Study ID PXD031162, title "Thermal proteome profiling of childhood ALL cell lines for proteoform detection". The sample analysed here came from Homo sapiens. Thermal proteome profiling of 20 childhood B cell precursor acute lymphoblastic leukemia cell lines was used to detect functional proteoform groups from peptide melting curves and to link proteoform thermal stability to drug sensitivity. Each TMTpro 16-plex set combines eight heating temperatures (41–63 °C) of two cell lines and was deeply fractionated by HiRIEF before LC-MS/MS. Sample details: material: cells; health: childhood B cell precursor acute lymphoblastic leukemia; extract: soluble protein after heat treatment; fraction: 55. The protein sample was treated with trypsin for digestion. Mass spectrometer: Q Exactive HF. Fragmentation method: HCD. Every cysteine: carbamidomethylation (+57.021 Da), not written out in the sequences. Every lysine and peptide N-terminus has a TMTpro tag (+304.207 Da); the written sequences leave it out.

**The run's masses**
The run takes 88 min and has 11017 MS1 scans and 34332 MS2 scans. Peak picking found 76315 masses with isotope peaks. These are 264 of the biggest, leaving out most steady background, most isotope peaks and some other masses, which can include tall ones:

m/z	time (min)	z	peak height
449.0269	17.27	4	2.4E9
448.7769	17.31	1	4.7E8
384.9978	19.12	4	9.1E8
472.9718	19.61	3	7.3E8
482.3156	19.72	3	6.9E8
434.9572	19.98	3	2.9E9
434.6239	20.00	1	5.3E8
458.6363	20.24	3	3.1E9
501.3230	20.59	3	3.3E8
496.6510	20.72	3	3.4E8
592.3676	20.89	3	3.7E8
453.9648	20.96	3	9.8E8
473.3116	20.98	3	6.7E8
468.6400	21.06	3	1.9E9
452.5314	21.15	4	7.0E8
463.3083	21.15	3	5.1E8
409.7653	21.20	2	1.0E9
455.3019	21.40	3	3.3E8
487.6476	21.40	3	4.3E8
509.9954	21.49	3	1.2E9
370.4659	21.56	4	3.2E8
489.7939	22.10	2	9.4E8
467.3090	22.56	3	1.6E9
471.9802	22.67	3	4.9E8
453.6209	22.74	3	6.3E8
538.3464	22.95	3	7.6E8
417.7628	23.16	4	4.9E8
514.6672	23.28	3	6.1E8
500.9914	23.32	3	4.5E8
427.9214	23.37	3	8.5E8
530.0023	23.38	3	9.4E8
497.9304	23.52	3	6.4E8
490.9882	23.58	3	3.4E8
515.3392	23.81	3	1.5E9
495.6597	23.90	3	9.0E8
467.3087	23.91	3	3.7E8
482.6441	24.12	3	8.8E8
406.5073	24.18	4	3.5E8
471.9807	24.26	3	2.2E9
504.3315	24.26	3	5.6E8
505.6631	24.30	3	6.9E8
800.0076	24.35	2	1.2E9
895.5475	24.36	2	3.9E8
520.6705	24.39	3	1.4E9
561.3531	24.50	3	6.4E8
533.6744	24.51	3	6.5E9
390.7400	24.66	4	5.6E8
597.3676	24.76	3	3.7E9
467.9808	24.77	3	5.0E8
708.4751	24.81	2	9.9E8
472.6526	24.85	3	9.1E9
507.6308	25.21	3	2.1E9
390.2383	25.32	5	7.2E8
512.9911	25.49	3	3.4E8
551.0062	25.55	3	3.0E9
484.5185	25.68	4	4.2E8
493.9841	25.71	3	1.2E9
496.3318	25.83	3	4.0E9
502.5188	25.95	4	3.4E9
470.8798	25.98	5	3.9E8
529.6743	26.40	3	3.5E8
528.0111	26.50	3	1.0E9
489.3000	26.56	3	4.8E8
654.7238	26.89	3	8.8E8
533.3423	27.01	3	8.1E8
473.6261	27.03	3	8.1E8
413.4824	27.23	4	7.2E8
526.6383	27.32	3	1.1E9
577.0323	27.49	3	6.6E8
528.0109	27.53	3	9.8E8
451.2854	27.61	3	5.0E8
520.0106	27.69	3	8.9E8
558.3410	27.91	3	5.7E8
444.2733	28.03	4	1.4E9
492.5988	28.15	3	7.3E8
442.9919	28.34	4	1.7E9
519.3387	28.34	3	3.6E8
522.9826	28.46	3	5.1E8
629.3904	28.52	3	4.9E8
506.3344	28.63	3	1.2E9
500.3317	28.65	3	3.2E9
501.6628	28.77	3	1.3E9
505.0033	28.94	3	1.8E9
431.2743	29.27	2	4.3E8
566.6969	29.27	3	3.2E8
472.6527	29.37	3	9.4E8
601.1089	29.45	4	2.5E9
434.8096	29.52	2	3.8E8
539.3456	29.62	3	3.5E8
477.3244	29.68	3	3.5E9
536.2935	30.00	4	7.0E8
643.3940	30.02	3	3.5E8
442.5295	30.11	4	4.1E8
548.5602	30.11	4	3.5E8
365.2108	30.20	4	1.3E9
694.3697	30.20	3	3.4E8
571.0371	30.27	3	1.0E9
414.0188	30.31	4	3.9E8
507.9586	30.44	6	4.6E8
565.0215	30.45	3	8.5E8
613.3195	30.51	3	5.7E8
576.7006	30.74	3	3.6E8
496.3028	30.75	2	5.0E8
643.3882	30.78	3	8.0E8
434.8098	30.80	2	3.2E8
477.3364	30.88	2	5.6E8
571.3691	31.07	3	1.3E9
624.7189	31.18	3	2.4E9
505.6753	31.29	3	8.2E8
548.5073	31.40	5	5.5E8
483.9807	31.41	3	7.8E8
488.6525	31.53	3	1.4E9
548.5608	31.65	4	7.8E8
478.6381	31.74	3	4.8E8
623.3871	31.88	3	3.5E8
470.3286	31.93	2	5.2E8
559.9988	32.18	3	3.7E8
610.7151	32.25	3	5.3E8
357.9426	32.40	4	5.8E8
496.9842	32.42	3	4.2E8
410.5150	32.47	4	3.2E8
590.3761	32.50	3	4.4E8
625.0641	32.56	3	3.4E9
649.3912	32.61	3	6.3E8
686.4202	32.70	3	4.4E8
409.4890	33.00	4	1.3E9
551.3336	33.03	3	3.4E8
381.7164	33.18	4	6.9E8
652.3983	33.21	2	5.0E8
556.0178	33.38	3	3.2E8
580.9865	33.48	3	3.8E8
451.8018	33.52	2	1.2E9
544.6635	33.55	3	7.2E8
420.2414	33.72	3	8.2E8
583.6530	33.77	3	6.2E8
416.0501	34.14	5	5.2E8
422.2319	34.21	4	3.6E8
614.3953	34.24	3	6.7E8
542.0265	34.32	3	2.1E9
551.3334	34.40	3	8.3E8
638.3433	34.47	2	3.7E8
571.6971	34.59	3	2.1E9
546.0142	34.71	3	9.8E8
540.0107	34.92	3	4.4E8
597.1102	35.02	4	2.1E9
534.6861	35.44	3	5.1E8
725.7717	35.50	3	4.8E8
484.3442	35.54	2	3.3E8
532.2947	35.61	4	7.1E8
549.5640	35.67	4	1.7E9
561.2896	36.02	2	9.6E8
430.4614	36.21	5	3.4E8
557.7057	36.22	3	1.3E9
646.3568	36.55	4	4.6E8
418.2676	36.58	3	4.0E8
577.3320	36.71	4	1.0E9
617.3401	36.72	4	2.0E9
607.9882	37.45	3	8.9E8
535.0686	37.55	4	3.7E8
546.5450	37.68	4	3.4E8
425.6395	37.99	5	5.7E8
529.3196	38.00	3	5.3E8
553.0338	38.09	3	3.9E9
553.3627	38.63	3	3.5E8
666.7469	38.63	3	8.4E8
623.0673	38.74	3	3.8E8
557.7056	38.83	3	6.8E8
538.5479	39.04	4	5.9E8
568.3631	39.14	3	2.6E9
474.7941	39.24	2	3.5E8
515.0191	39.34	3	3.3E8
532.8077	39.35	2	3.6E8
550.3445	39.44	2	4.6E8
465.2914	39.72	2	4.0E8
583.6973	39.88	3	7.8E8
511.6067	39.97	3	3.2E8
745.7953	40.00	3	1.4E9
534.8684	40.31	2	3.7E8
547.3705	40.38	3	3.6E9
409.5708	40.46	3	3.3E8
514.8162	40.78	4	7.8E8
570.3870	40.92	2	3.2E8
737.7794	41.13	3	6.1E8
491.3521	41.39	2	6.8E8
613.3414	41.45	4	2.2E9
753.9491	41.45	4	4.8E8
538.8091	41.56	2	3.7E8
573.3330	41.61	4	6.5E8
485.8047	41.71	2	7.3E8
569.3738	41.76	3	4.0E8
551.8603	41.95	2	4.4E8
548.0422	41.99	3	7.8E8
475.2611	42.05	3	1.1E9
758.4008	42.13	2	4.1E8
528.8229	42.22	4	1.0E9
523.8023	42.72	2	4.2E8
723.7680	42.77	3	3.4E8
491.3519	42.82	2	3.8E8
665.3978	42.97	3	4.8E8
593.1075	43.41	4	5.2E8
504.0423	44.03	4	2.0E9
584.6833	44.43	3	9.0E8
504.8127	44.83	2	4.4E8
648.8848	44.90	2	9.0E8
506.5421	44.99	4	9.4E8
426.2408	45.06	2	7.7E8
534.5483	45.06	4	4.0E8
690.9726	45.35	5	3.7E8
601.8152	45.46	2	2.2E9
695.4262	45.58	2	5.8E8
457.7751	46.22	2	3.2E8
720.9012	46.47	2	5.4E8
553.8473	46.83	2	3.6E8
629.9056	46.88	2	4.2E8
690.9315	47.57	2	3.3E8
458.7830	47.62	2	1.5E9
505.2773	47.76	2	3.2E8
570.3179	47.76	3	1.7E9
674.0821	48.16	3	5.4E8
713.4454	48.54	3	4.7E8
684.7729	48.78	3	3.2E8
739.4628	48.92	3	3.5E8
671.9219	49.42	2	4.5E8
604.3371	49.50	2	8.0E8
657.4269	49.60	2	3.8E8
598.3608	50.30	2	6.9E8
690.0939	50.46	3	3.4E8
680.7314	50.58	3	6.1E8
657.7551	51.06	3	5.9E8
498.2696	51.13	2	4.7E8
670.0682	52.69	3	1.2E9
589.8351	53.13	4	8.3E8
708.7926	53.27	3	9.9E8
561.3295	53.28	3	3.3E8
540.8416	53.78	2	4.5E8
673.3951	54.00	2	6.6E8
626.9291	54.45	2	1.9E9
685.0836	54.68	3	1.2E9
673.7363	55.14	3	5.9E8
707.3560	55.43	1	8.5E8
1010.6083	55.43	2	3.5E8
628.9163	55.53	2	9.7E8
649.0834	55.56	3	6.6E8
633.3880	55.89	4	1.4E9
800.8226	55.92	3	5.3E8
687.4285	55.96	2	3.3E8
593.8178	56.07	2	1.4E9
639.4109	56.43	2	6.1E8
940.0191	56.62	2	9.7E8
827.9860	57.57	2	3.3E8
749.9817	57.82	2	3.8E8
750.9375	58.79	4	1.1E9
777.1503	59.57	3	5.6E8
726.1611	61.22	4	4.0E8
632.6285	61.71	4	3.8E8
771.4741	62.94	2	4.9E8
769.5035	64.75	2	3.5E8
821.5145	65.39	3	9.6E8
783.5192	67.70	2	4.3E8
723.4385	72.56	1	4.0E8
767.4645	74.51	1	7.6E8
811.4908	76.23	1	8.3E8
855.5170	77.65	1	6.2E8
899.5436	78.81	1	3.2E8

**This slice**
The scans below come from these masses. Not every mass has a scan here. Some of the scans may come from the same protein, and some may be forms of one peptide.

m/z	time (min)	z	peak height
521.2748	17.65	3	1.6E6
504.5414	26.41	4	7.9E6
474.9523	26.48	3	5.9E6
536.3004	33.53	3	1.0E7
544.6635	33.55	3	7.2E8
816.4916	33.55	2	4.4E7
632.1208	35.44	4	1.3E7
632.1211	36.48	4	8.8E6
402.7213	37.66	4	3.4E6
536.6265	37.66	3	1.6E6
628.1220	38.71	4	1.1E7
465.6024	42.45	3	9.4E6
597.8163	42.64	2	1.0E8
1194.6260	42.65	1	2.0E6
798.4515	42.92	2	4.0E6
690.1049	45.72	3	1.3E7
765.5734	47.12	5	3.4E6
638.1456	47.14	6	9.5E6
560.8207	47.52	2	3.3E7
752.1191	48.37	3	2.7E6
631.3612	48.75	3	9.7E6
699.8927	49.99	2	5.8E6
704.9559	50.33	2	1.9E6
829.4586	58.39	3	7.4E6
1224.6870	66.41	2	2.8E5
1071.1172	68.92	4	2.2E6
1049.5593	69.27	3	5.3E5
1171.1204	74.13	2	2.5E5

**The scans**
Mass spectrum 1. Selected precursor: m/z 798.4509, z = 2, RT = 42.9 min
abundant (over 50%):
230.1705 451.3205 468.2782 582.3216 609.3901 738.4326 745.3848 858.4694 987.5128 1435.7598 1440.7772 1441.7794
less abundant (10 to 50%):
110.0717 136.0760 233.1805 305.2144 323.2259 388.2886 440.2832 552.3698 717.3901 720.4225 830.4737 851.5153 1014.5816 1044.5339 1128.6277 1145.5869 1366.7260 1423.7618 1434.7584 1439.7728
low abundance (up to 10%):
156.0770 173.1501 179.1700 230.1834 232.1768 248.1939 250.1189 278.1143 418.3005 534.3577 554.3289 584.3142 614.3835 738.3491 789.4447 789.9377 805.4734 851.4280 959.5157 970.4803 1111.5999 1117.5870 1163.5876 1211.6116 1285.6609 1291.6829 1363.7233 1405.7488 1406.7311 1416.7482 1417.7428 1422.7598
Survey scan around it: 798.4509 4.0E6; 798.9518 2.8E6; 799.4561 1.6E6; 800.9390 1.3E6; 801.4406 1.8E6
Best match: YNYIEGTK (firm, 99%)
Protein: Cytosolic non-specific dipeptidase (CNDP2, Q96KP4)
Matched peaks:
451.3205 y1
552.3698 y2
609.3901 y3
738.4326 y4
851.5153 y5
1014.5816 y6
1128.6277 y7
468.2782 b1
582.3216 b2
745.3848 b3
858.4694 b4
987.5128 b5
1044.5339 b6
1145.5869 b7
534.3577 y2-18
720.4225 y4-18
1111.5999 y7-17
970.4803 b5-17
440.2832 a1
554.3289 a2
717.3901 a3
830.4737 a4
959.5157 a5
1117.5870 a7
789.4447 p-18(2+)
789.9377 p-17(2+)
250.1189 internal-NY-28
278.1143 internal-NY
136.0760 imm Y
305.2144 cleaved tag

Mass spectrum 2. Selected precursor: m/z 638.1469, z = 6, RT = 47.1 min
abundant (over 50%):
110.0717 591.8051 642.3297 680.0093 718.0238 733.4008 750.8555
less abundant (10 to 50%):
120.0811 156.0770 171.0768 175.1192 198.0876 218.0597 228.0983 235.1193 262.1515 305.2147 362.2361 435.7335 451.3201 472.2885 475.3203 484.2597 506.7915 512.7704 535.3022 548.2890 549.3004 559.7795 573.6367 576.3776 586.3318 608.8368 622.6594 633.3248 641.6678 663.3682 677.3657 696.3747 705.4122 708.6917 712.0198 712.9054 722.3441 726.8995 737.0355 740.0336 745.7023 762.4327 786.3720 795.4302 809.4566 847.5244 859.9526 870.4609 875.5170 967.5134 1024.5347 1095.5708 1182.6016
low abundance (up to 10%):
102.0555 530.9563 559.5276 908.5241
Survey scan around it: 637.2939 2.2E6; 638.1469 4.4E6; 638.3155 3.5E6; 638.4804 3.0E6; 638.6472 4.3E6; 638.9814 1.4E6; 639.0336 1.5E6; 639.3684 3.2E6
Best match: GLTEGLHGFHVHEFGDNTAGCTSAGPHFNPLSR (firm, 99%)
Protein: Superoxide dismutase [Cu-Zn] (SOD1, P00441)
Matched peaks:
175.1192 y1
262.1515 y2
472.2885 y4
586.3318 y5
733.4008 y6
870.4609 y7
435.7335 y7(2+)
967.5134 y8
484.2597 y8(2+)
1024.5347 y9
512.7704 y9(2+)
1095.5708 y10
548.2890 y10(2+)
1182.6016 y11
591.8051 y11(2+)
642.3297 y12(2+)
722.3441 y13(2+)
750.8555 y14(2+)
786.3720 y15(2+)
362.2361 b1
475.3203 b2
705.4122 b4
762.4327 b5
875.5170 b6
506.7915 b7(2+)
535.3022 b8(2+)
608.8368 b9(2+)
677.3657 b10(2+)
726.8995 b11(2+)
795.4302 b12(2+)
859.9526 b13(2+)
573.6367 b13(3+)
622.6594 b14(3+)
641.6678 b15(3+)
680.0093 b16(3+)
718.0238 b17(3+)
633.3248 y12-18(2+)
847.5244 a6
218.0597 internal-GC
235.1193 internal-PH
102.0555 imm E
110.0717 imm H
120.0811 imm F
305.2147 cleaved tag

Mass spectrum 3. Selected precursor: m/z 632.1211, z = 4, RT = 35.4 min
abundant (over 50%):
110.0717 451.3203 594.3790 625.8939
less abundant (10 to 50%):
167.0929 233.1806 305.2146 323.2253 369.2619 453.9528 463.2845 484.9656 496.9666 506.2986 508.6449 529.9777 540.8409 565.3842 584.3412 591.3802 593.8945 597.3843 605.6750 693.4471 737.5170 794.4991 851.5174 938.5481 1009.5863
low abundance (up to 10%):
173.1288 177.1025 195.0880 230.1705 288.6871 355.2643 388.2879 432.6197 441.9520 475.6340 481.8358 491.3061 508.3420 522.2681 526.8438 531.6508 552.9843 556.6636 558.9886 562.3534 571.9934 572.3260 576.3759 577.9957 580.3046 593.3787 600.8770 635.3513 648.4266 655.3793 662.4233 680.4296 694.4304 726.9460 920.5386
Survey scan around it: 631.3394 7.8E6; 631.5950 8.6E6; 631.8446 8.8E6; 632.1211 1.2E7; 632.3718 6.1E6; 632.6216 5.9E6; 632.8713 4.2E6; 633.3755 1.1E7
Best match: KPM[+15.9949]VLGHEASGTVE[+14.0157]K (good, 90%)
Protein: Sorbitol dehydrogenase (SORD, Q00796)
Matched peaks:
451.3203 y1
594.3790 y2
693.4471 y3
794.4991 y4
851.5174 y5
938.5481 y6
1009.5863 y7
737.5170 b1
369.2619 b1(2+)
491.3061 b3(2+)
540.8409 b4(2+)
597.3843 b5(2+)
625.8939 b6(2+)
463.2845 b7(3+)
506.2986 b8(3+)
529.9777 b9(3+)
558.9886 b10(3+)
577.9957 b11(3+)
288.6871 y2-18(2+)
920.5386 y6-18
167.0929 internal-GH-28
195.0880 internal-GH
110.0717 imm H
305.2146 cleaved tag

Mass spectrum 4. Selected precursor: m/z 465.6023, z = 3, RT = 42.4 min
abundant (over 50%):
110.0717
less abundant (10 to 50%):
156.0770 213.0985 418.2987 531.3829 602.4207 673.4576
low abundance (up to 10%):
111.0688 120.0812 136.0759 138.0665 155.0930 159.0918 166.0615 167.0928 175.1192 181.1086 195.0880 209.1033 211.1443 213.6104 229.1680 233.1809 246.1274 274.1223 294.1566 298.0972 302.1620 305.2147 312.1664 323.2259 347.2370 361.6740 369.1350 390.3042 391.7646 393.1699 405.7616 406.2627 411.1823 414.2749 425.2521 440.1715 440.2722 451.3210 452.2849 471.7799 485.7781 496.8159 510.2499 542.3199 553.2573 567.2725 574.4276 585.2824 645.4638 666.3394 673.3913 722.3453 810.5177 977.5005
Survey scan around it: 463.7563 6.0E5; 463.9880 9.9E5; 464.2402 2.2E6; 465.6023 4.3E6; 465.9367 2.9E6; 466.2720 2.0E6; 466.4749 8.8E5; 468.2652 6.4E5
Best match: LLAAHCIVGH (firm, 99%)
Protein: Nuclear receptor-binding protein (NRBP1, Q9UHY1)
Matched peaks:
156.0770 y1
213.0985 y2
312.1664 y3
425.2521 y4
585.2824 y5
722.3453 y6
361.6740 y6(2+)
977.5005 y9
418.2987 b1
531.3829 b2
602.4207 b3
673.4576 b4
810.5177 b5
405.7616 b5(2+)
485.7781 b6(2+)
542.3199 b7(2+)
138.0665 y1-18
195.0880 y2-18
294.1566 y3-18
390.3042 a1
574.4276 a3
645.4638 a4
181.1086 internal-AH-28
209.1033 internal-AH
246.1274 internal-CI-28
274.1223 internal-CI
298.0972 internal-HC
369.1350 internal-AHC
411.1823 internal-HCI
440.1715 internal-AAHC
510.2499 internal-HCIV
110.0717 imm H
305.2147 cleaved tag

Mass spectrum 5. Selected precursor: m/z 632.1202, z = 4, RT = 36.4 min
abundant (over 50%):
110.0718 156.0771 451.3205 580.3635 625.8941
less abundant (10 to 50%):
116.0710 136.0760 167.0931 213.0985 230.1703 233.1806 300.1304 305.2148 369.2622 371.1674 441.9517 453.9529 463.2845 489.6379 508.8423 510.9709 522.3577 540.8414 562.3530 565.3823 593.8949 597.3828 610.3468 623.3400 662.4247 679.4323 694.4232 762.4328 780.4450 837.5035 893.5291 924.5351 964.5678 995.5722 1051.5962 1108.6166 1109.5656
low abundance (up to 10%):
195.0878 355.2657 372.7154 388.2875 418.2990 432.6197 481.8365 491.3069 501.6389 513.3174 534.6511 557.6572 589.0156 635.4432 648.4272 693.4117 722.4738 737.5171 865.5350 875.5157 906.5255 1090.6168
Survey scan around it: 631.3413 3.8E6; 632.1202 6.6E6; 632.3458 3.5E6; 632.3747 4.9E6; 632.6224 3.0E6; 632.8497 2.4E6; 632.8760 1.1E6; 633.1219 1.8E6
Same precursor as scan 3. A modification may sit on another residue here, which would move the fragments between the two sites. Recurring here: that scan's b1, b1(2+), b3(2+), b4(2+), b5(2+), b6(2+), b7(3+) and y1.
Best match: KPM[+15.9949]VLGHE[+14.0157]ASGTVEK (good, 90%)
Protein: Sorbitol dehydrogenase (SORD, Q00796)
Matched peaks:
451.3205 y1
580.3635 y2
679.4323 y3
837.5035 y5
924.5351 y6
995.5722 y7
737.5171 b1
369.2622 b1(2+)
491.3069 b3(2+)
540.8414 b4(2+)
597.3828 b5(2+)
625.8941 b6(2+)
694.4232 b7(2+)
463.2845 b7(3+)
510.9709 b8(3+)
534.6511 b9(3+)
562.3530 y2-18
906.5255 y6-18
167.0931 internal-GH-28
195.0878 internal-GH
110.0718 imm H
305.2148 cleaved tag

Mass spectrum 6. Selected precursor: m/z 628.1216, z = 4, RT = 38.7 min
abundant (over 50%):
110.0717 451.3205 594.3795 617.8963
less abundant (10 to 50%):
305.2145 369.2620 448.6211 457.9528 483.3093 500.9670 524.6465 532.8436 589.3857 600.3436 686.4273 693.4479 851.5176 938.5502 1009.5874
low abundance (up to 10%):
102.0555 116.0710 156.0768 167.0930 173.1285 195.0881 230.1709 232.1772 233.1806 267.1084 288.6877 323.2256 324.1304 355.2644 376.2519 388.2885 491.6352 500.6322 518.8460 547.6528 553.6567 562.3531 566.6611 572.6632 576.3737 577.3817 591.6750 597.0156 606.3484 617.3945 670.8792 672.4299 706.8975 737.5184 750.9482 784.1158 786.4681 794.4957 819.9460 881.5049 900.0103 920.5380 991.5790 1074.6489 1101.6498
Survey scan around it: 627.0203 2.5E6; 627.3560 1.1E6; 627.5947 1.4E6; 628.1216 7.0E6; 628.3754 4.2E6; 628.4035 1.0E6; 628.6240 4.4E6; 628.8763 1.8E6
Compared with scan 5, this peptide measures about 15.99 Da lighter. Shared peaks include scan 5's b1, b1(2+) and y1. Moved by the same mass, divided by the ion's charge: that scan's b3(2+) to 483.3093, b4(2+) to 532.8436, b5(2+) to 589.3857, b6(2+) to 617.8963, b7(2+) to 686.4273.
Best match: KPMVLGHEASGTVE[+14.0157]K (good, 90%)
Protein: Sorbitol dehydrogenase (SORD, Q00796)
Matched peaks:
451.3205 y1
594.3795 y2
693.4479 y3
794.4957 y4
851.5176 y5
938.5502 y6
1009.5874 y7
737.5184 b1
369.2620 b1(2+)
483.3093 b3(2+)
532.8436 b4(2+)
589.3857 b5(2+)
617.8963 b6(2+)
686.4273 b7(2+)
457.9528 b7(3+)
750.9482 b8(2+)
500.9670 b8(3+)
786.4681 b9(2+)
524.6465 b9(3+)
553.6567 b10(3+)
572.6632 b11(3+)
606.3484 b12(3+)
576.3737 y2-18
288.6877 y2-18(2+)
920.5380 y6-18
991.5790 y7-18
900.0103 b12-18(2+)
167.0930 internal-GH-28
195.0881 internal-GH
267.1084 internal-HE
324.1304 internal-GHE
102.0555 imm E
110.0717 imm H
305.2145 cleaved tag

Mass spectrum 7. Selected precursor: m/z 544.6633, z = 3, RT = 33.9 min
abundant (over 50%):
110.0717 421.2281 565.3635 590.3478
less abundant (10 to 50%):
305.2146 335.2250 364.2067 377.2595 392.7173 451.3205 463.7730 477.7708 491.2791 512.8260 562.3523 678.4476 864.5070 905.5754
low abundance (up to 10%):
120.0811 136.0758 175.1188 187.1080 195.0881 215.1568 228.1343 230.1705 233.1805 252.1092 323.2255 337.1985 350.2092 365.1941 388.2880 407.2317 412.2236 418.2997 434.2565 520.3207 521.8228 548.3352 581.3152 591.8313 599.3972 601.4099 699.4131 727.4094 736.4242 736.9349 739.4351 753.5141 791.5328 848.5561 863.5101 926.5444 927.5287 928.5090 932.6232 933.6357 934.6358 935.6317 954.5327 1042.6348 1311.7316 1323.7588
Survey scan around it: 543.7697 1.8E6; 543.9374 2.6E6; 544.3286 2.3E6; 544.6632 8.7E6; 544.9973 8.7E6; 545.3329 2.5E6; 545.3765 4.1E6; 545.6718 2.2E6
Best match: EGVHGGLINK (firm, 99%)
Protein: Profilin-1 (PFN1, P07737)
Matched peaks:
451.3205 y1
565.3635 y2
678.4476 y3
791.5328 y4
848.5561 y5
905.5754 y6
1042.6348 y7
521.8228 y7(2+)
434.2565 b1
491.2791 b2
590.3478 b3
727.4094 b4
364.2067 b4(2+)
392.7173 b5(2+)
421.2281 b6(2+)
954.5327 b7
477.7708 b7(2+)
548.3352 y2-17
412.2236 b6-18(2+)
562.3523 a3
699.4131 a4
926.5444 a7
195.0881 internal-HG
228.1343 internal-IN
252.1092 internal-HGG
365.1941 internal-HGGL
110.0717 imm H
305.2146 cleaved tag

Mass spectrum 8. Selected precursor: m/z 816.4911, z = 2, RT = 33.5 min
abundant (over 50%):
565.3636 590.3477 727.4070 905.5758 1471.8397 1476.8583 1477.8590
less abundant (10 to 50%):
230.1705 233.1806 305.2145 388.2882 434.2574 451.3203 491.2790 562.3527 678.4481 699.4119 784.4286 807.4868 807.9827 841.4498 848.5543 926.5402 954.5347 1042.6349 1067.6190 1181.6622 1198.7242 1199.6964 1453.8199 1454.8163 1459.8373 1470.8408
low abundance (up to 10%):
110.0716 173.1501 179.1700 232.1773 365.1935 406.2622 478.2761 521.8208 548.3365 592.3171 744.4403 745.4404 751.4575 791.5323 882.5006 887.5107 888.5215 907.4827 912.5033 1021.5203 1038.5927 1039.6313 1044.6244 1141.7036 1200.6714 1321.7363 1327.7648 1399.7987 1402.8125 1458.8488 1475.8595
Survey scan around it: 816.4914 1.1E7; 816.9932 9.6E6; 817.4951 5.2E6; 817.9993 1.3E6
The same neutral mass as scan 7, at another charge and at about the same time. Shared peaks include scan 7's y1, y2, y3, y4, y5, y6, y7 and y7(2+).
Best match: EGVHGGLINK (firm, 99%)
Protein: Profilin-1 (PFN1, P07737)
Matched peaks:
451.3203 y1
565.3636 y2
678.4481 y3
791.5323 y4
848.5543 y5
905.5758 y6
1042.6349 y7
521.8208 y7(2+)
1141.7036 y8
1198.7242 y9
434.2574 b1
491.2790 b2
590.3477 b3
727.4070 b4
784.4286 b5
841.4498 b6
954.5347 b7
1067.6190 b8
1181.6622 b9
548.3365 y2-17
406.2622 a1
562.3527 a3
699.4119 a4
926.5402 a7
807.4868 p-18(2+)
807.9827 p-17(2+)
365.1935 internal-HGGL
110.0716 imm H
305.2145 cleaved tag

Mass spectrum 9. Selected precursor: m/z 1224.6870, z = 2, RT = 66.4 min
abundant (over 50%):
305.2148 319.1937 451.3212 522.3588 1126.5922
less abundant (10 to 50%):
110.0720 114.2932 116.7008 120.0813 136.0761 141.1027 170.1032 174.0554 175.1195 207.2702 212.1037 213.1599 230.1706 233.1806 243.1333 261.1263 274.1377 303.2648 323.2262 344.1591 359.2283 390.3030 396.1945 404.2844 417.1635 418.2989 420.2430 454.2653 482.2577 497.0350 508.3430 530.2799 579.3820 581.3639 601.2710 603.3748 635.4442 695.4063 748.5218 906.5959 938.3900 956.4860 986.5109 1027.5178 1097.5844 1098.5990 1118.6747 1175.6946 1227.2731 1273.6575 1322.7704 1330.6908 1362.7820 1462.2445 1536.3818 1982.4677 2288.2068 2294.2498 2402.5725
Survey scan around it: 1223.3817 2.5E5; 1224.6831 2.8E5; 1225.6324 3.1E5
Best match: LYNTCAVFGPDGTLLAK (good, 90%)
Protein: Omega-amidase NIT2 (NIT2, Q9NQR4)
Matched peaks:
451.3212 y1
522.3588 y2
635.4442 y3
748.5218 y4
906.5959 y6
1118.6747 y8
1175.6946 y9
1322.7704 y10
418.2989 b1
581.3639 b2
695.4063 b3
956.4860 b5
1027.5178 b6
1126.5922 b7
1273.6575 b8
1330.6908 b9
390.3030 a1
1098.5990 a7
120.0813 imm F
136.0761 imm Y
305.2148 cleaved tag

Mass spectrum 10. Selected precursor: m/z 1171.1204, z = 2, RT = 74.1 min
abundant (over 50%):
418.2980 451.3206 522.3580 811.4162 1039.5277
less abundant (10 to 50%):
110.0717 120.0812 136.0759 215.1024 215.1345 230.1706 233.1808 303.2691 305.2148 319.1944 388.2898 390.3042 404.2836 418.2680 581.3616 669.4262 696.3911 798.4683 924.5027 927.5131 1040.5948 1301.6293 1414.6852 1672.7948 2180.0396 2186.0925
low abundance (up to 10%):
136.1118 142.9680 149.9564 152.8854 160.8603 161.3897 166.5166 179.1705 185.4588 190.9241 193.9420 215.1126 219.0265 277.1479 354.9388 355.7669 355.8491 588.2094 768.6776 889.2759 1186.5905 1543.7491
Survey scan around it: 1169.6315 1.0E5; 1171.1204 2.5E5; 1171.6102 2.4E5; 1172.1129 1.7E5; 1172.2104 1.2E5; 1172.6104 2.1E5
Best match: LYDDIDFDIEEFAK (good, 90%)
Protein: Cytosolic non-specific dipeptidase (CNDP2, Q96KP4)
Matched peaks:
451.3206 y1
522.3580 y2
669.4262 y3
798.4683 y4
927.5131 y5
1040.5948 y6
418.2980 b1
581.3616 b2
696.3911 b3
811.4162 b4
924.5027 b5
1039.5277 b6
1186.5905 b7
1301.6293 b8
1543.7491 b10
1672.7948 b11
390.3042 a1
120.0812 imm F
136.0759 imm Y
305.2148 cleaved tag

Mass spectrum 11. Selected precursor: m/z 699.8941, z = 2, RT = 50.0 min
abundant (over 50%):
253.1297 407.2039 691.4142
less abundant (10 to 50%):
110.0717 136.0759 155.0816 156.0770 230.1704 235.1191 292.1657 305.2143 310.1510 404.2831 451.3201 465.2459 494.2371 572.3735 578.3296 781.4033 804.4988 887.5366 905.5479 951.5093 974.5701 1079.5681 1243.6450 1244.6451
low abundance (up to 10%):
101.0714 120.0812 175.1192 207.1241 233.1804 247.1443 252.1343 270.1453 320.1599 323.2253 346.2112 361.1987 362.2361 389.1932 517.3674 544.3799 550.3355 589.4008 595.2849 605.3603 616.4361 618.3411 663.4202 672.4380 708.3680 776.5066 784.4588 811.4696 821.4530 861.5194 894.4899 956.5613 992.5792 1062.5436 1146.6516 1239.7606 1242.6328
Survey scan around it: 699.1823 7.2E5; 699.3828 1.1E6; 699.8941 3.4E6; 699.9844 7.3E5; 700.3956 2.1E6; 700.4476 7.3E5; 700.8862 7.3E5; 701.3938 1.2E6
Best match: CILLTSPGPH (firm, 99%)
Protein: GTPase IMAP family member 4 (GIMAP4, Q9NUV9)
Matched peaks:
156.0770 y1
253.1297 y2
310.1510 y3
407.2039 y4
494.2371 y5
595.2849 y6
708.3680 y7
821.4530 y8
465.2459 b1
578.3296 b2
691.4142 b3
804.4988 b4
905.5479 b5
992.5792 b6
1146.6516 b8
235.1191 y2-18
389.1932 y4-18
887.5366 b5-18
974.5701 b6-18
550.3355 a2
663.4202 a3
776.5066 a4
155.0816 internal-PG
252.1343 internal-PGP
110.0717 imm H
305.2143 cleaved tag

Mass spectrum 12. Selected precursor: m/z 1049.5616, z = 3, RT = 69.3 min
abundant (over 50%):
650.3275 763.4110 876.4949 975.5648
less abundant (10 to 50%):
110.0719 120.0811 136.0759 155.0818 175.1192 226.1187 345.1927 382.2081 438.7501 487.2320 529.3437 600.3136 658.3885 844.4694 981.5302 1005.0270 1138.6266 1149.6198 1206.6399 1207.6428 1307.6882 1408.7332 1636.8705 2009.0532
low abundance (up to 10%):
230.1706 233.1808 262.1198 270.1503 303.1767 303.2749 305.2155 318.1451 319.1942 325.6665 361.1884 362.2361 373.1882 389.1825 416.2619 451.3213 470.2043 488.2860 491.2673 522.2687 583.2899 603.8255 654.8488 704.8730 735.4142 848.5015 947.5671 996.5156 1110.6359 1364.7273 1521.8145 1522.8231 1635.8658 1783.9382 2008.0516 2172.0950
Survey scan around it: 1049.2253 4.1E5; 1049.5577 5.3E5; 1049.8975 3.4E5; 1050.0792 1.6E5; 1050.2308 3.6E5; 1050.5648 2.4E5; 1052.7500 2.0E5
Best match: GCQLLVYPGAFNLTTGPAHWELLQR selected as M+1 (good, 85%)
Protein: Omega-amidase NIT2 (NIT2, Q9NQR4)
Matched peaks:
175.1192 y1
303.1767 y2
416.2619 y3
529.3437 y4
658.3885 y5
844.4694 y6
981.5302 y7
491.2673 y7(2+)
1149.6198 y9
1206.6399 y10
603.8255 y10(2+)
1307.6882 y11
1408.7332 y12
704.8730 y12(2+)
1521.8145 y13
1635.8658 y14
2008.0516 y18
362.2361 b1
522.2687 b2
650.3275 b3
763.4110 b4
876.4949 b5
975.5648 b6
1138.6266 b7
735.4142 a4
848.5015 a5
947.5671 a6
1110.6359 a7
155.0818 internal-PG
226.1187 internal-PGA
262.1198 internal-FN
318.1451 internal-YPG
373.1882 internal-PGAF
389.1825 internal-YPGA
487.2320 internal-PGAFN
600.3136 internal-PGAFNL
110.0719 imm H
120.0811 imm F
136.0759 imm Y
305.2155 cleaved tag
1207.6428 y10 M+1
1522.8231 y13 M+1
1636.8705 y14 M+1
2009.0532 y18 M+1

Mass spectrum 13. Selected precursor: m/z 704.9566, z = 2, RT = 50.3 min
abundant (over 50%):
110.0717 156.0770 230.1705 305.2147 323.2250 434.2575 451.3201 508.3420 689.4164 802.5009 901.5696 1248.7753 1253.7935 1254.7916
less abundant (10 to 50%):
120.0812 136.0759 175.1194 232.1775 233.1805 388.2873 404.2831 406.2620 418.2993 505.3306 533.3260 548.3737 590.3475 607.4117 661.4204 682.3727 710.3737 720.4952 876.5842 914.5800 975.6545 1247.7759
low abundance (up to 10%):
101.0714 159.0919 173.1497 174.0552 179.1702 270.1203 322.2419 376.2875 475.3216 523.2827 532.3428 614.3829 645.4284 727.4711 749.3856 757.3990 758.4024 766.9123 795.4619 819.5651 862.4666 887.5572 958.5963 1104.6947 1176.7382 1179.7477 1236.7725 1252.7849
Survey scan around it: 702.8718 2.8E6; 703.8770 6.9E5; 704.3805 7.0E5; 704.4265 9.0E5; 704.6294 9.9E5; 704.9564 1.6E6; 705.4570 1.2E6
Best match: EVGVLVGK (firm, 99%)
Protein: Profilin-1 (PFN1, P07737)
Matched peaks:
451.3201 y1
508.3420 y2
607.4117 y3
720.4952 y4
819.5651 y5
876.5842 y6
975.6545 y7
434.2575 b1
533.3260 b2
590.3475 b3
689.4164 b4
802.5009 b5
901.5696 b6
958.5963 b7
406.2620 a1
505.3306 a2
661.4204 a4
305.2147 cleaved tag

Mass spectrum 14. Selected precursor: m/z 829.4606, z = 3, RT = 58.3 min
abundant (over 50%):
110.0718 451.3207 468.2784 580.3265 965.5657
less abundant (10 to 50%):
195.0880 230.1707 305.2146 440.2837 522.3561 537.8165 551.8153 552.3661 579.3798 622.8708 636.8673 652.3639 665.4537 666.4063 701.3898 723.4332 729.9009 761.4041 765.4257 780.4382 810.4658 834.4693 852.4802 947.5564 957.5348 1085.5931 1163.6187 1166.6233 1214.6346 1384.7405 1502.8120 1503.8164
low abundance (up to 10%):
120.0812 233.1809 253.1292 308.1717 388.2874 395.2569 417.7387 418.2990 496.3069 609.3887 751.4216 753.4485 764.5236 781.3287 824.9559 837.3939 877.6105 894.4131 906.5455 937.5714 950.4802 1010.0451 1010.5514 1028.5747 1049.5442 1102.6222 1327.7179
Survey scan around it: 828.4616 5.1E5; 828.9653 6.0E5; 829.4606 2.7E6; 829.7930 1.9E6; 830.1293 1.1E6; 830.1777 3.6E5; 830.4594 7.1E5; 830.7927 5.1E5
Best match: YPSLSLHGIEGAFSGSGAK (firm, 99%)
Protein: Cytosolic non-specific dipeptidase (CNDP2, Q96KP4)
Matched peaks:
451.3207 y1
522.3561 y2
579.3798 y3
666.4063 y4
723.4332 y5
810.4658 y6
957.5348 y7
1028.5747 y8
1085.5931 y9
1214.6346 y10
1327.7179 y11
1384.7405 y12
761.4041 y13(2+)
1010.0451 y18(2+)
468.2784 b1
652.3639 b3
852.4802 b5
965.5657 b6
1102.6222 b7
551.8153 b7(2+)
580.3265 b8(2+)
636.8673 b9(2+)
701.3898 b10(2+)
729.9009 b11(2+)
765.4257 b12(2+)
1010.5514 y8-18
834.4693 b5-18
947.5564 b6-18
440.2837 a1
937.5714 a6
195.0880 internal-HG
308.1717 internal-LHG
110.0718 imm H
120.0812 imm F
305.2146 cleaved tag

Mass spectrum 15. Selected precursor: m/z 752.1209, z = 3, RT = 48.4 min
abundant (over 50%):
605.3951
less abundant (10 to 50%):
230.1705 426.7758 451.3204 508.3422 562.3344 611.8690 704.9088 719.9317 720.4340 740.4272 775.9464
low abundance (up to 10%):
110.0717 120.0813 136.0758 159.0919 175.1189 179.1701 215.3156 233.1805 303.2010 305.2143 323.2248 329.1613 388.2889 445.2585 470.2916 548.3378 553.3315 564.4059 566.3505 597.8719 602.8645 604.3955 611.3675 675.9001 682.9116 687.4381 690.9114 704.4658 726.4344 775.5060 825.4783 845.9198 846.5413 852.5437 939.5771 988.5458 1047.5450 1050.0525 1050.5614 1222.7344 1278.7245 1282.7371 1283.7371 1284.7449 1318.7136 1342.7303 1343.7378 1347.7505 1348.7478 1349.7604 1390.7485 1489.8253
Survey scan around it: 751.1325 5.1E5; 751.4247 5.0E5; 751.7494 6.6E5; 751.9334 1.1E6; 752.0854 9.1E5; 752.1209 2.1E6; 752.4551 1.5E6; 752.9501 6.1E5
Best match: KDSPSVWAAVPGK (firm, 99%)
Protein: Profilin-1 (PFN1, P07737)
Matched peaks:
451.3204 y1
508.3422 y2
605.3951 y3
303.2010 y3(2+)
704.4658 y4
775.5060 y5
846.5413 y6
566.3505 y8(2+)
852.5437 b2
426.7758 b2(2+)
939.5771 b3
470.2916 b3(2+)
562.3344 b5(2+)
1222.7344 b6
611.8690 b6(2+)
704.9088 b7(2+)
740.4272 b8(2+)
775.9464 b9(2+)
825.4783 b10(2+)
687.4381 y4-17
553.3315 b5-18(2+)
602.8645 b6-18(2+)
329.1613 internal-WAA
159.0919 imm W
305.2143 cleaved tag

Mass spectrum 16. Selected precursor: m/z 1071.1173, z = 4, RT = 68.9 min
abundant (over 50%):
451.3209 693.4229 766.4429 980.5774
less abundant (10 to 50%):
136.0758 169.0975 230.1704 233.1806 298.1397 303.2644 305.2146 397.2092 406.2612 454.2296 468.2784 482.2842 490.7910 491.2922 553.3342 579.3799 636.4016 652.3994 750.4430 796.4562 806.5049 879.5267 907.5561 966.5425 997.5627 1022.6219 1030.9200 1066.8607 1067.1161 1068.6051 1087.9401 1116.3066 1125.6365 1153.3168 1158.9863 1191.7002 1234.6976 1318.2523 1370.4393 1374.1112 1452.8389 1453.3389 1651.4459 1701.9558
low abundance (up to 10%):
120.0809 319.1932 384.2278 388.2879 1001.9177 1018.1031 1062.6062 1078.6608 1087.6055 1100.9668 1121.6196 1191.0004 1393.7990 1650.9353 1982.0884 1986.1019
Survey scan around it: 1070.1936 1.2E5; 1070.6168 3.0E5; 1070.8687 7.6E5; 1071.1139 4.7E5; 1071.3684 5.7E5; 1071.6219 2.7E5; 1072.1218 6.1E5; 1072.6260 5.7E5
Best match: TFVNITPAEVGVLVGKDRSSFYVNGLTLGGQK selected as M+2 (fair, 80%) / TFVNITPAEVGVLVGKDRSSFYVN[+0.9840]GLTLGGQK selected as M+1 (speculative, 10%)
The extra dalton could be deamidation or an isotope peak.
Protein: Profilin-1 (PFN1, P07737)
Matched peaks, assuming the first:
451.3209 y1
579.3799 y2
636.4016 y3
693.4229 y4
806.5049 y5
907.5561 y6
1191.7002 y9
406.2612 b1
553.3342 b2
652.3994 b3
766.4429 b4
879.5267 b5
980.5774 b6
169.0975 internal-PA
298.1397 internal-PAE
384.2278 internal-VNGL
397.2092 internal-PAEV
454.2296 internal-PAEVG
120.0809 imm F
136.0758 imm Y
305.2146 cleaved tag

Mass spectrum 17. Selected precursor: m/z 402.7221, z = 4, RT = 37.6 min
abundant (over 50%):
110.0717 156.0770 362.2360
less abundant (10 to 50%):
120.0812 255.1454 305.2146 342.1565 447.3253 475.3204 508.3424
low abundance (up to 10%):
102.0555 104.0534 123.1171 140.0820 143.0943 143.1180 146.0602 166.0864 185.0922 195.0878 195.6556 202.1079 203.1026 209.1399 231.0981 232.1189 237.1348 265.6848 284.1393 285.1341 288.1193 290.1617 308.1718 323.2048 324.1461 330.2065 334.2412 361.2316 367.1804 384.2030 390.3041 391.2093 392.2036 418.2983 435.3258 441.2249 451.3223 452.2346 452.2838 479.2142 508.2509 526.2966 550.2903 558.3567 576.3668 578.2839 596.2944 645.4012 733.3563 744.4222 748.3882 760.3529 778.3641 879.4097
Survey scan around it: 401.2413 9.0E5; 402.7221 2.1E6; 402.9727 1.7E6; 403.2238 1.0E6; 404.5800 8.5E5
Best match: GLTEGLHGFHVH (firm, 99%)
Protein: Superoxide dismutase [Cu-Zn] (SOD1, P00441)
Matched peaks:
156.0770 y1
255.1454 y2
392.2036 y3
596.2944 y5
733.3563 y6
367.1804 y6(2+)
452.2346 y8(2+)
362.2360 b1
475.3204 b2
576.3668 b3
237.1348 y2-18
558.3567 b3-18
744.4222 b5-18
526.2966 b8-18(2+)
334.2412 a1
447.3253 a2
195.0878 internal-HG
203.1026 internal-TE-28
231.0981 internal-TE
285.1341 internal-FH
288.1193 internal-TEG
308.1718 internal-GLH
342.1565 internal-HGF
384.2030 internal-FHV
441.2249 internal-GFHV
479.2142 internal-HGFH
102.0555 imm E
110.0717 imm H
120.0812 imm F
305.2146 cleaved tag

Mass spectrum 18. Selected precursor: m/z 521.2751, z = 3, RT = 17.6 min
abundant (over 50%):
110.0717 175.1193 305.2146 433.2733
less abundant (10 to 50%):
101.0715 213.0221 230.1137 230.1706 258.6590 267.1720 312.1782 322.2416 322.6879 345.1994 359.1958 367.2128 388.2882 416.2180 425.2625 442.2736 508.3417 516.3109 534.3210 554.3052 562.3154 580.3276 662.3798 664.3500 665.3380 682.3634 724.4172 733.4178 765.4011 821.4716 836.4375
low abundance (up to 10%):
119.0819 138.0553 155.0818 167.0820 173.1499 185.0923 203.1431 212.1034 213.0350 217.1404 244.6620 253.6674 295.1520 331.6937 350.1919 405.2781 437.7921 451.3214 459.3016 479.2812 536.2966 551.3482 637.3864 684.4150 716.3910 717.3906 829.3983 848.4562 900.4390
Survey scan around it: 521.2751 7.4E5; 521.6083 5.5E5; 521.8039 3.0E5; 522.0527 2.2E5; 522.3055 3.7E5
Best match: QTQAM[+15.9949]QELHR (firm, 99%)
Protein: GTPase IMAP family member 4 (GIMAP4, Q9NUV9)
Matched peaks:
175.1193 y1
312.1782 y2
425.2625 y3
554.3052 y4
682.3634 y5
829.3983 y6
900.4390 y7
433.2733 b1
534.3210 b2
662.3798 b3
733.4178 b4
295.1520 y2-17
536.2966 y4-18
664.3500 y5-18
665.3380 y5-17
765.4011 y6-64
836.4375 y7-64
516.3109 b2-18
716.3910 b4-17
405.2781 a1
212.1034 internal-TQ-18
230.1137 internal-TQ
101.0715 imm Q
110.0717 imm H
305.2146 cleaved tag
Probably co-isolated: SSTHNKPSEGK [z=4] - y1 451.3214, b2 479.2812, y2 508.3417, b3 580.3276, y3 637.3864, b4 717.3906, y4 724.4172, y5 821.4716

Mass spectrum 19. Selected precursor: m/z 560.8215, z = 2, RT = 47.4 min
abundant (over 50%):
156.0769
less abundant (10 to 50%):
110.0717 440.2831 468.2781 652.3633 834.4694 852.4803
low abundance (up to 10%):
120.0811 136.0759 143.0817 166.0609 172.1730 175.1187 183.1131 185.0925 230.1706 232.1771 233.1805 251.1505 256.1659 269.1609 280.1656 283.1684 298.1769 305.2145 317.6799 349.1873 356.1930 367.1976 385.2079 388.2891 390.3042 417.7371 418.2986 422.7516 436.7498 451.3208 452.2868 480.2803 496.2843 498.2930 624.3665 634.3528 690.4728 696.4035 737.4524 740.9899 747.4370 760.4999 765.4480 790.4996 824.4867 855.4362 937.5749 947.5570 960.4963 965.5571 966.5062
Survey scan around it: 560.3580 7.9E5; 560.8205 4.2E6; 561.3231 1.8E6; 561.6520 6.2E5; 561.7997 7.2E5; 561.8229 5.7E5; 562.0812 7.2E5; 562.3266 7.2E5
Relative to scan 14, this peptide measures about 1365.73 Da lighter. Shared peaks include that scan's b1, b3, b5 and b6.
Best match: YPSLSLH (good, 90%)
Protein: Cytosolic non-specific dipeptidase (CNDP2, Q96KP4) (or a close relative)
Matched peaks:
156.0769 y1
269.1609 y2
356.1930 y3
468.2781 b1
652.3633 b3
765.4480 b4
852.4803 b5
965.5571 b6
251.1505 y2-18
634.3528 b3-18
747.4370 b4-18
834.4694 b5-18
947.5570 b6-18
440.2831 a1
624.3665 a3
737.4524 a4
824.4867 a5
937.5749 a6
185.0925 internal-PS
280.1656 internal-PSL-18
298.1769 internal-PSL
385.2079 internal-PSLS
498.2930 internal-PSLSL
110.0717 imm H
136.0759 imm Y
305.2145 cleaved tag

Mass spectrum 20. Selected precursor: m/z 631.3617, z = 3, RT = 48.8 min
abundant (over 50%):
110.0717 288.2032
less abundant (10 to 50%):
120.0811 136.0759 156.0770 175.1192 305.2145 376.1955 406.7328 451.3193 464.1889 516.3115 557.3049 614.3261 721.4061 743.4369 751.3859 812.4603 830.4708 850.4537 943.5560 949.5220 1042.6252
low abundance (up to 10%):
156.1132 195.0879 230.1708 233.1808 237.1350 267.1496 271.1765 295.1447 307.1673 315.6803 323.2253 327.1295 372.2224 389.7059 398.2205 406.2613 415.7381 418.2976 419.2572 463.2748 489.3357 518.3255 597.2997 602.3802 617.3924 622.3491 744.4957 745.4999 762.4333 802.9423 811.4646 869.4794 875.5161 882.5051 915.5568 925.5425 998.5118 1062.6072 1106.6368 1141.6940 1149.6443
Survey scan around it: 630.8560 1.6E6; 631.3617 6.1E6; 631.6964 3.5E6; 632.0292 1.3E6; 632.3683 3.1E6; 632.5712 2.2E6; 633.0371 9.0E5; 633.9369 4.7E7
Best match: PNNLSLVVHGPGDLR (firm, 99%)
Protein: Sorbitol dehydrogenase (SORD, Q00796)
Matched peaks:
175.1192 y1
288.2032 y2
557.3049 y5
614.3261 y6
751.3859 y7
376.1955 y7(2+)
850.4537 y8
949.5220 y9
1062.6072 y10
1149.6443 y11
516.3115 b2
743.4369 b4
830.4708 b5
943.5560 b6
1042.6252 b7
1141.6940 b8
802.9423 b13(2+)
271.1765 y2-17
597.2997 y6-17
812.4603 b5-18
925.5425 b6-18
915.5568 a6
195.0879 internal-HG
237.1350 internal-VH
327.1295 internal-GPGD
110.0717 imm H
305.2145 cleaved tag

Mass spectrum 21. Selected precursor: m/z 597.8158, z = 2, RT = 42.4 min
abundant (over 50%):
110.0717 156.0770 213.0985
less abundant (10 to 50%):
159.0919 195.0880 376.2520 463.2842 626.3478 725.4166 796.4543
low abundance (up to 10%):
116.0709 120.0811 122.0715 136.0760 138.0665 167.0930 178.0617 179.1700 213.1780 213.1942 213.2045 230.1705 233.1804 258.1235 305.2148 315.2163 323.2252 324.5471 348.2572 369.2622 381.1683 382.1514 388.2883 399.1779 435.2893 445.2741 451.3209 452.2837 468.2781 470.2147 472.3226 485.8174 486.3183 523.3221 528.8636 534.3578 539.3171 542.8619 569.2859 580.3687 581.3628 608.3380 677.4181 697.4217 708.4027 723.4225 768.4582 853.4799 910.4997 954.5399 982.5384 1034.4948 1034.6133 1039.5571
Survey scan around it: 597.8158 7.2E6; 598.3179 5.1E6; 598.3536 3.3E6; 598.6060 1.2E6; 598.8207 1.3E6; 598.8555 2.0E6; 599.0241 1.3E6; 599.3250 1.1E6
Best match: ASYVAWGH (firm, 99%)
Protein: Omega-amidase NIT2 (NIT2, Q9NQR4)
Matched peaks:
156.0770 y1
213.0985 y2
399.1779 y3
470.2147 y4
569.2859 y5
376.2520 b1
463.2842 b2
626.3478 b3
725.4166 b4
796.4543 b5
982.5384 b6
1039.5571 b7
138.0665 y1-18
195.0880 y2-18
381.1683 y3-18
445.2741 b2-18
608.3380 b3-18
348.2572 a1
435.2893 a2
697.4217 a4
768.4582 a5
954.5399 a6
258.1235 internal-AW
110.0717 imm H
136.0760 imm Y
159.0919 imm W
305.2148 cleaved tag

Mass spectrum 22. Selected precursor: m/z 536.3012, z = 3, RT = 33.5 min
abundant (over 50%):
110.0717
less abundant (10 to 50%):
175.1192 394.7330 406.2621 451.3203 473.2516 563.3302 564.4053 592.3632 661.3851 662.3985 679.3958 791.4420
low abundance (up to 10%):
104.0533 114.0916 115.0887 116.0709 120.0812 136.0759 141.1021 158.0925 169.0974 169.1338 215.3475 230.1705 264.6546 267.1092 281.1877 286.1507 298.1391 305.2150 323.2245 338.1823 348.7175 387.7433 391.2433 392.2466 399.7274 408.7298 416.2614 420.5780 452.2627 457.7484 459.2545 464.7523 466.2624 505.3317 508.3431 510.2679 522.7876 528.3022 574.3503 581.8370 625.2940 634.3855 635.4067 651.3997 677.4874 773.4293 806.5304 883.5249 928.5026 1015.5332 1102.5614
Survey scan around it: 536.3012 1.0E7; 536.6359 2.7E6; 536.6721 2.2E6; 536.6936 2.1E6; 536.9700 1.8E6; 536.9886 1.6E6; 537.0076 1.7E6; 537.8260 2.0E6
Best match: TVSSHEVFLQR (firm, 99%)
Protein: Sorting nexin-5 (SNX5, Q9Y5X3)
Matched peaks:
175.1192 y1
416.2614 y3
563.3302 y4
662.3985 y5
791.4420 y6
928.5026 y7
464.7523 y7(2+)
1015.5332 y8
1102.5614 y9
406.2621 b1
505.3317 b2
592.3632 b3
679.3958 b4
408.7298 b5(2+)
473.2516 b6(2+)
522.7876 b7(2+)
158.0925 y1-17
286.1507 y2-17
773.4293 y6-18
574.3503 b3-18
661.3851 b4-18
399.7274 b5-18(2+)
651.3997 a4
267.1092 internal-HE
110.0717 imm H
120.0812 imm F
305.2150 cleaved tag

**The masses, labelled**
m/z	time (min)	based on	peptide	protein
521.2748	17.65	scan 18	QTQAM[+15.9949]QELHR	GIMAP4
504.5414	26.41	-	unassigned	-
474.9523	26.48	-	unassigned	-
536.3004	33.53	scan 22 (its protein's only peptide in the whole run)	TVSSHEVFLQR	SNX5 (rests on one peptide)
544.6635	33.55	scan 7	EGVHGGLINK	PFN1
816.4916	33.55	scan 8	EGVHGGLINK	PFN1
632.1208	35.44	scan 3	KPM[+15.9949]VLGHEASGTVE[+14.0157]K	SORD
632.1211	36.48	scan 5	KPM[+15.9949]VLGHE[+14.0157]ASGTVEK	SORD
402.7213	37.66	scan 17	GLTEGLHGFHVH	SOD1
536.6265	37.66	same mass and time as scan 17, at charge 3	GLTEGLHGFHVH	SOD1
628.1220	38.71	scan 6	KPMVLGHEASGTVE[+14.0157]K	SORD
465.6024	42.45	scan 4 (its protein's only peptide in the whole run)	LLAAHCIVGH	NRBP1 (rests on one peptide)
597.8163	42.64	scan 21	ASYVAWGH	NIT2
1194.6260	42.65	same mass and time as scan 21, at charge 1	ASYVAWGH	NIT2
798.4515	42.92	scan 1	YNYIEGTK	CNDP2
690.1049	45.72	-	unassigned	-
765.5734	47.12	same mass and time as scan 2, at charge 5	GLTEGLHGFHVHEFGDNTAGCTSAGPHFNPLSR	SOD1
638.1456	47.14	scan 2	GLTEGLHGFHVHEFGDNTAGCTSAGPHFNPLSR	SOD1
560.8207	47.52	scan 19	YPSLSLH	CNDP2 (or a close relative)
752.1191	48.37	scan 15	KDSPSVWAAVPGK	PFN1
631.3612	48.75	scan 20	PNNLSLVVHGPGDLR	SORD
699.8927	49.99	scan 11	CILLTSPGPH	GIMAP4
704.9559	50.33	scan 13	EVGVLVGK	PFN1
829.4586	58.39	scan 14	YPSLSLHGIEGAFSGSGAK	CNDP2
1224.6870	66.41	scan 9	LYNTCAVFGPDGTLLAK	NIT2
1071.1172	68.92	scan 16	TFVNITPAEVGVLVGKDRSSFYVNGLTLGGQK selected as M+2 (uncertain)	PFN1
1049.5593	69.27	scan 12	GCQLLVYPGAFNLTTGPAHWELLQR selected as M+1	NIT2
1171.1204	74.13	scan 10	LYDDIDFDIEEFAK	CNDP2

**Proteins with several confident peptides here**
- Scans 1, 10, 14 and 19: 4 peptides of Cytosolic non-specific dipeptidase (CNDP2, Q96KP4). These scans cover residues 276-289, 311-329 and 454-461 of its 475 residues. 1 of the peptides could also come from a close relative.
- Scans 2 and 17: 2 peptides of Superoxide dismutase [Cu-Zn] (SOD1, P00441). These scans cover residues 38-70 of its 154 residues.
- Scans 3, 5, 6 and 20: 2 peptides of Sorbitol dehydrogenase (SORD, Q00796). These scans cover residues 7-21 and 64-78 of its 357 residues.
- Scans 7, 8, 13, 15 and 16: 4 peptides of Profilin-1 (PFN1, P07737). These scans cover residues 26-70 and 117-126 of its 140 residues.
- Scans 9, 12 and 21: 3 peptides of Omega-amidase NIT2 (NIT2, Q9NQR4). These scans cover residues 93-109, 169-193 and 214-221 of its 276 residues.
- Scans 11 and 18: 2 peptides of GTPase IMAP family member 4 (GIMAP4, Q9NUV9). These scans cover residues 106-115 and 236-245 of its 329 residues.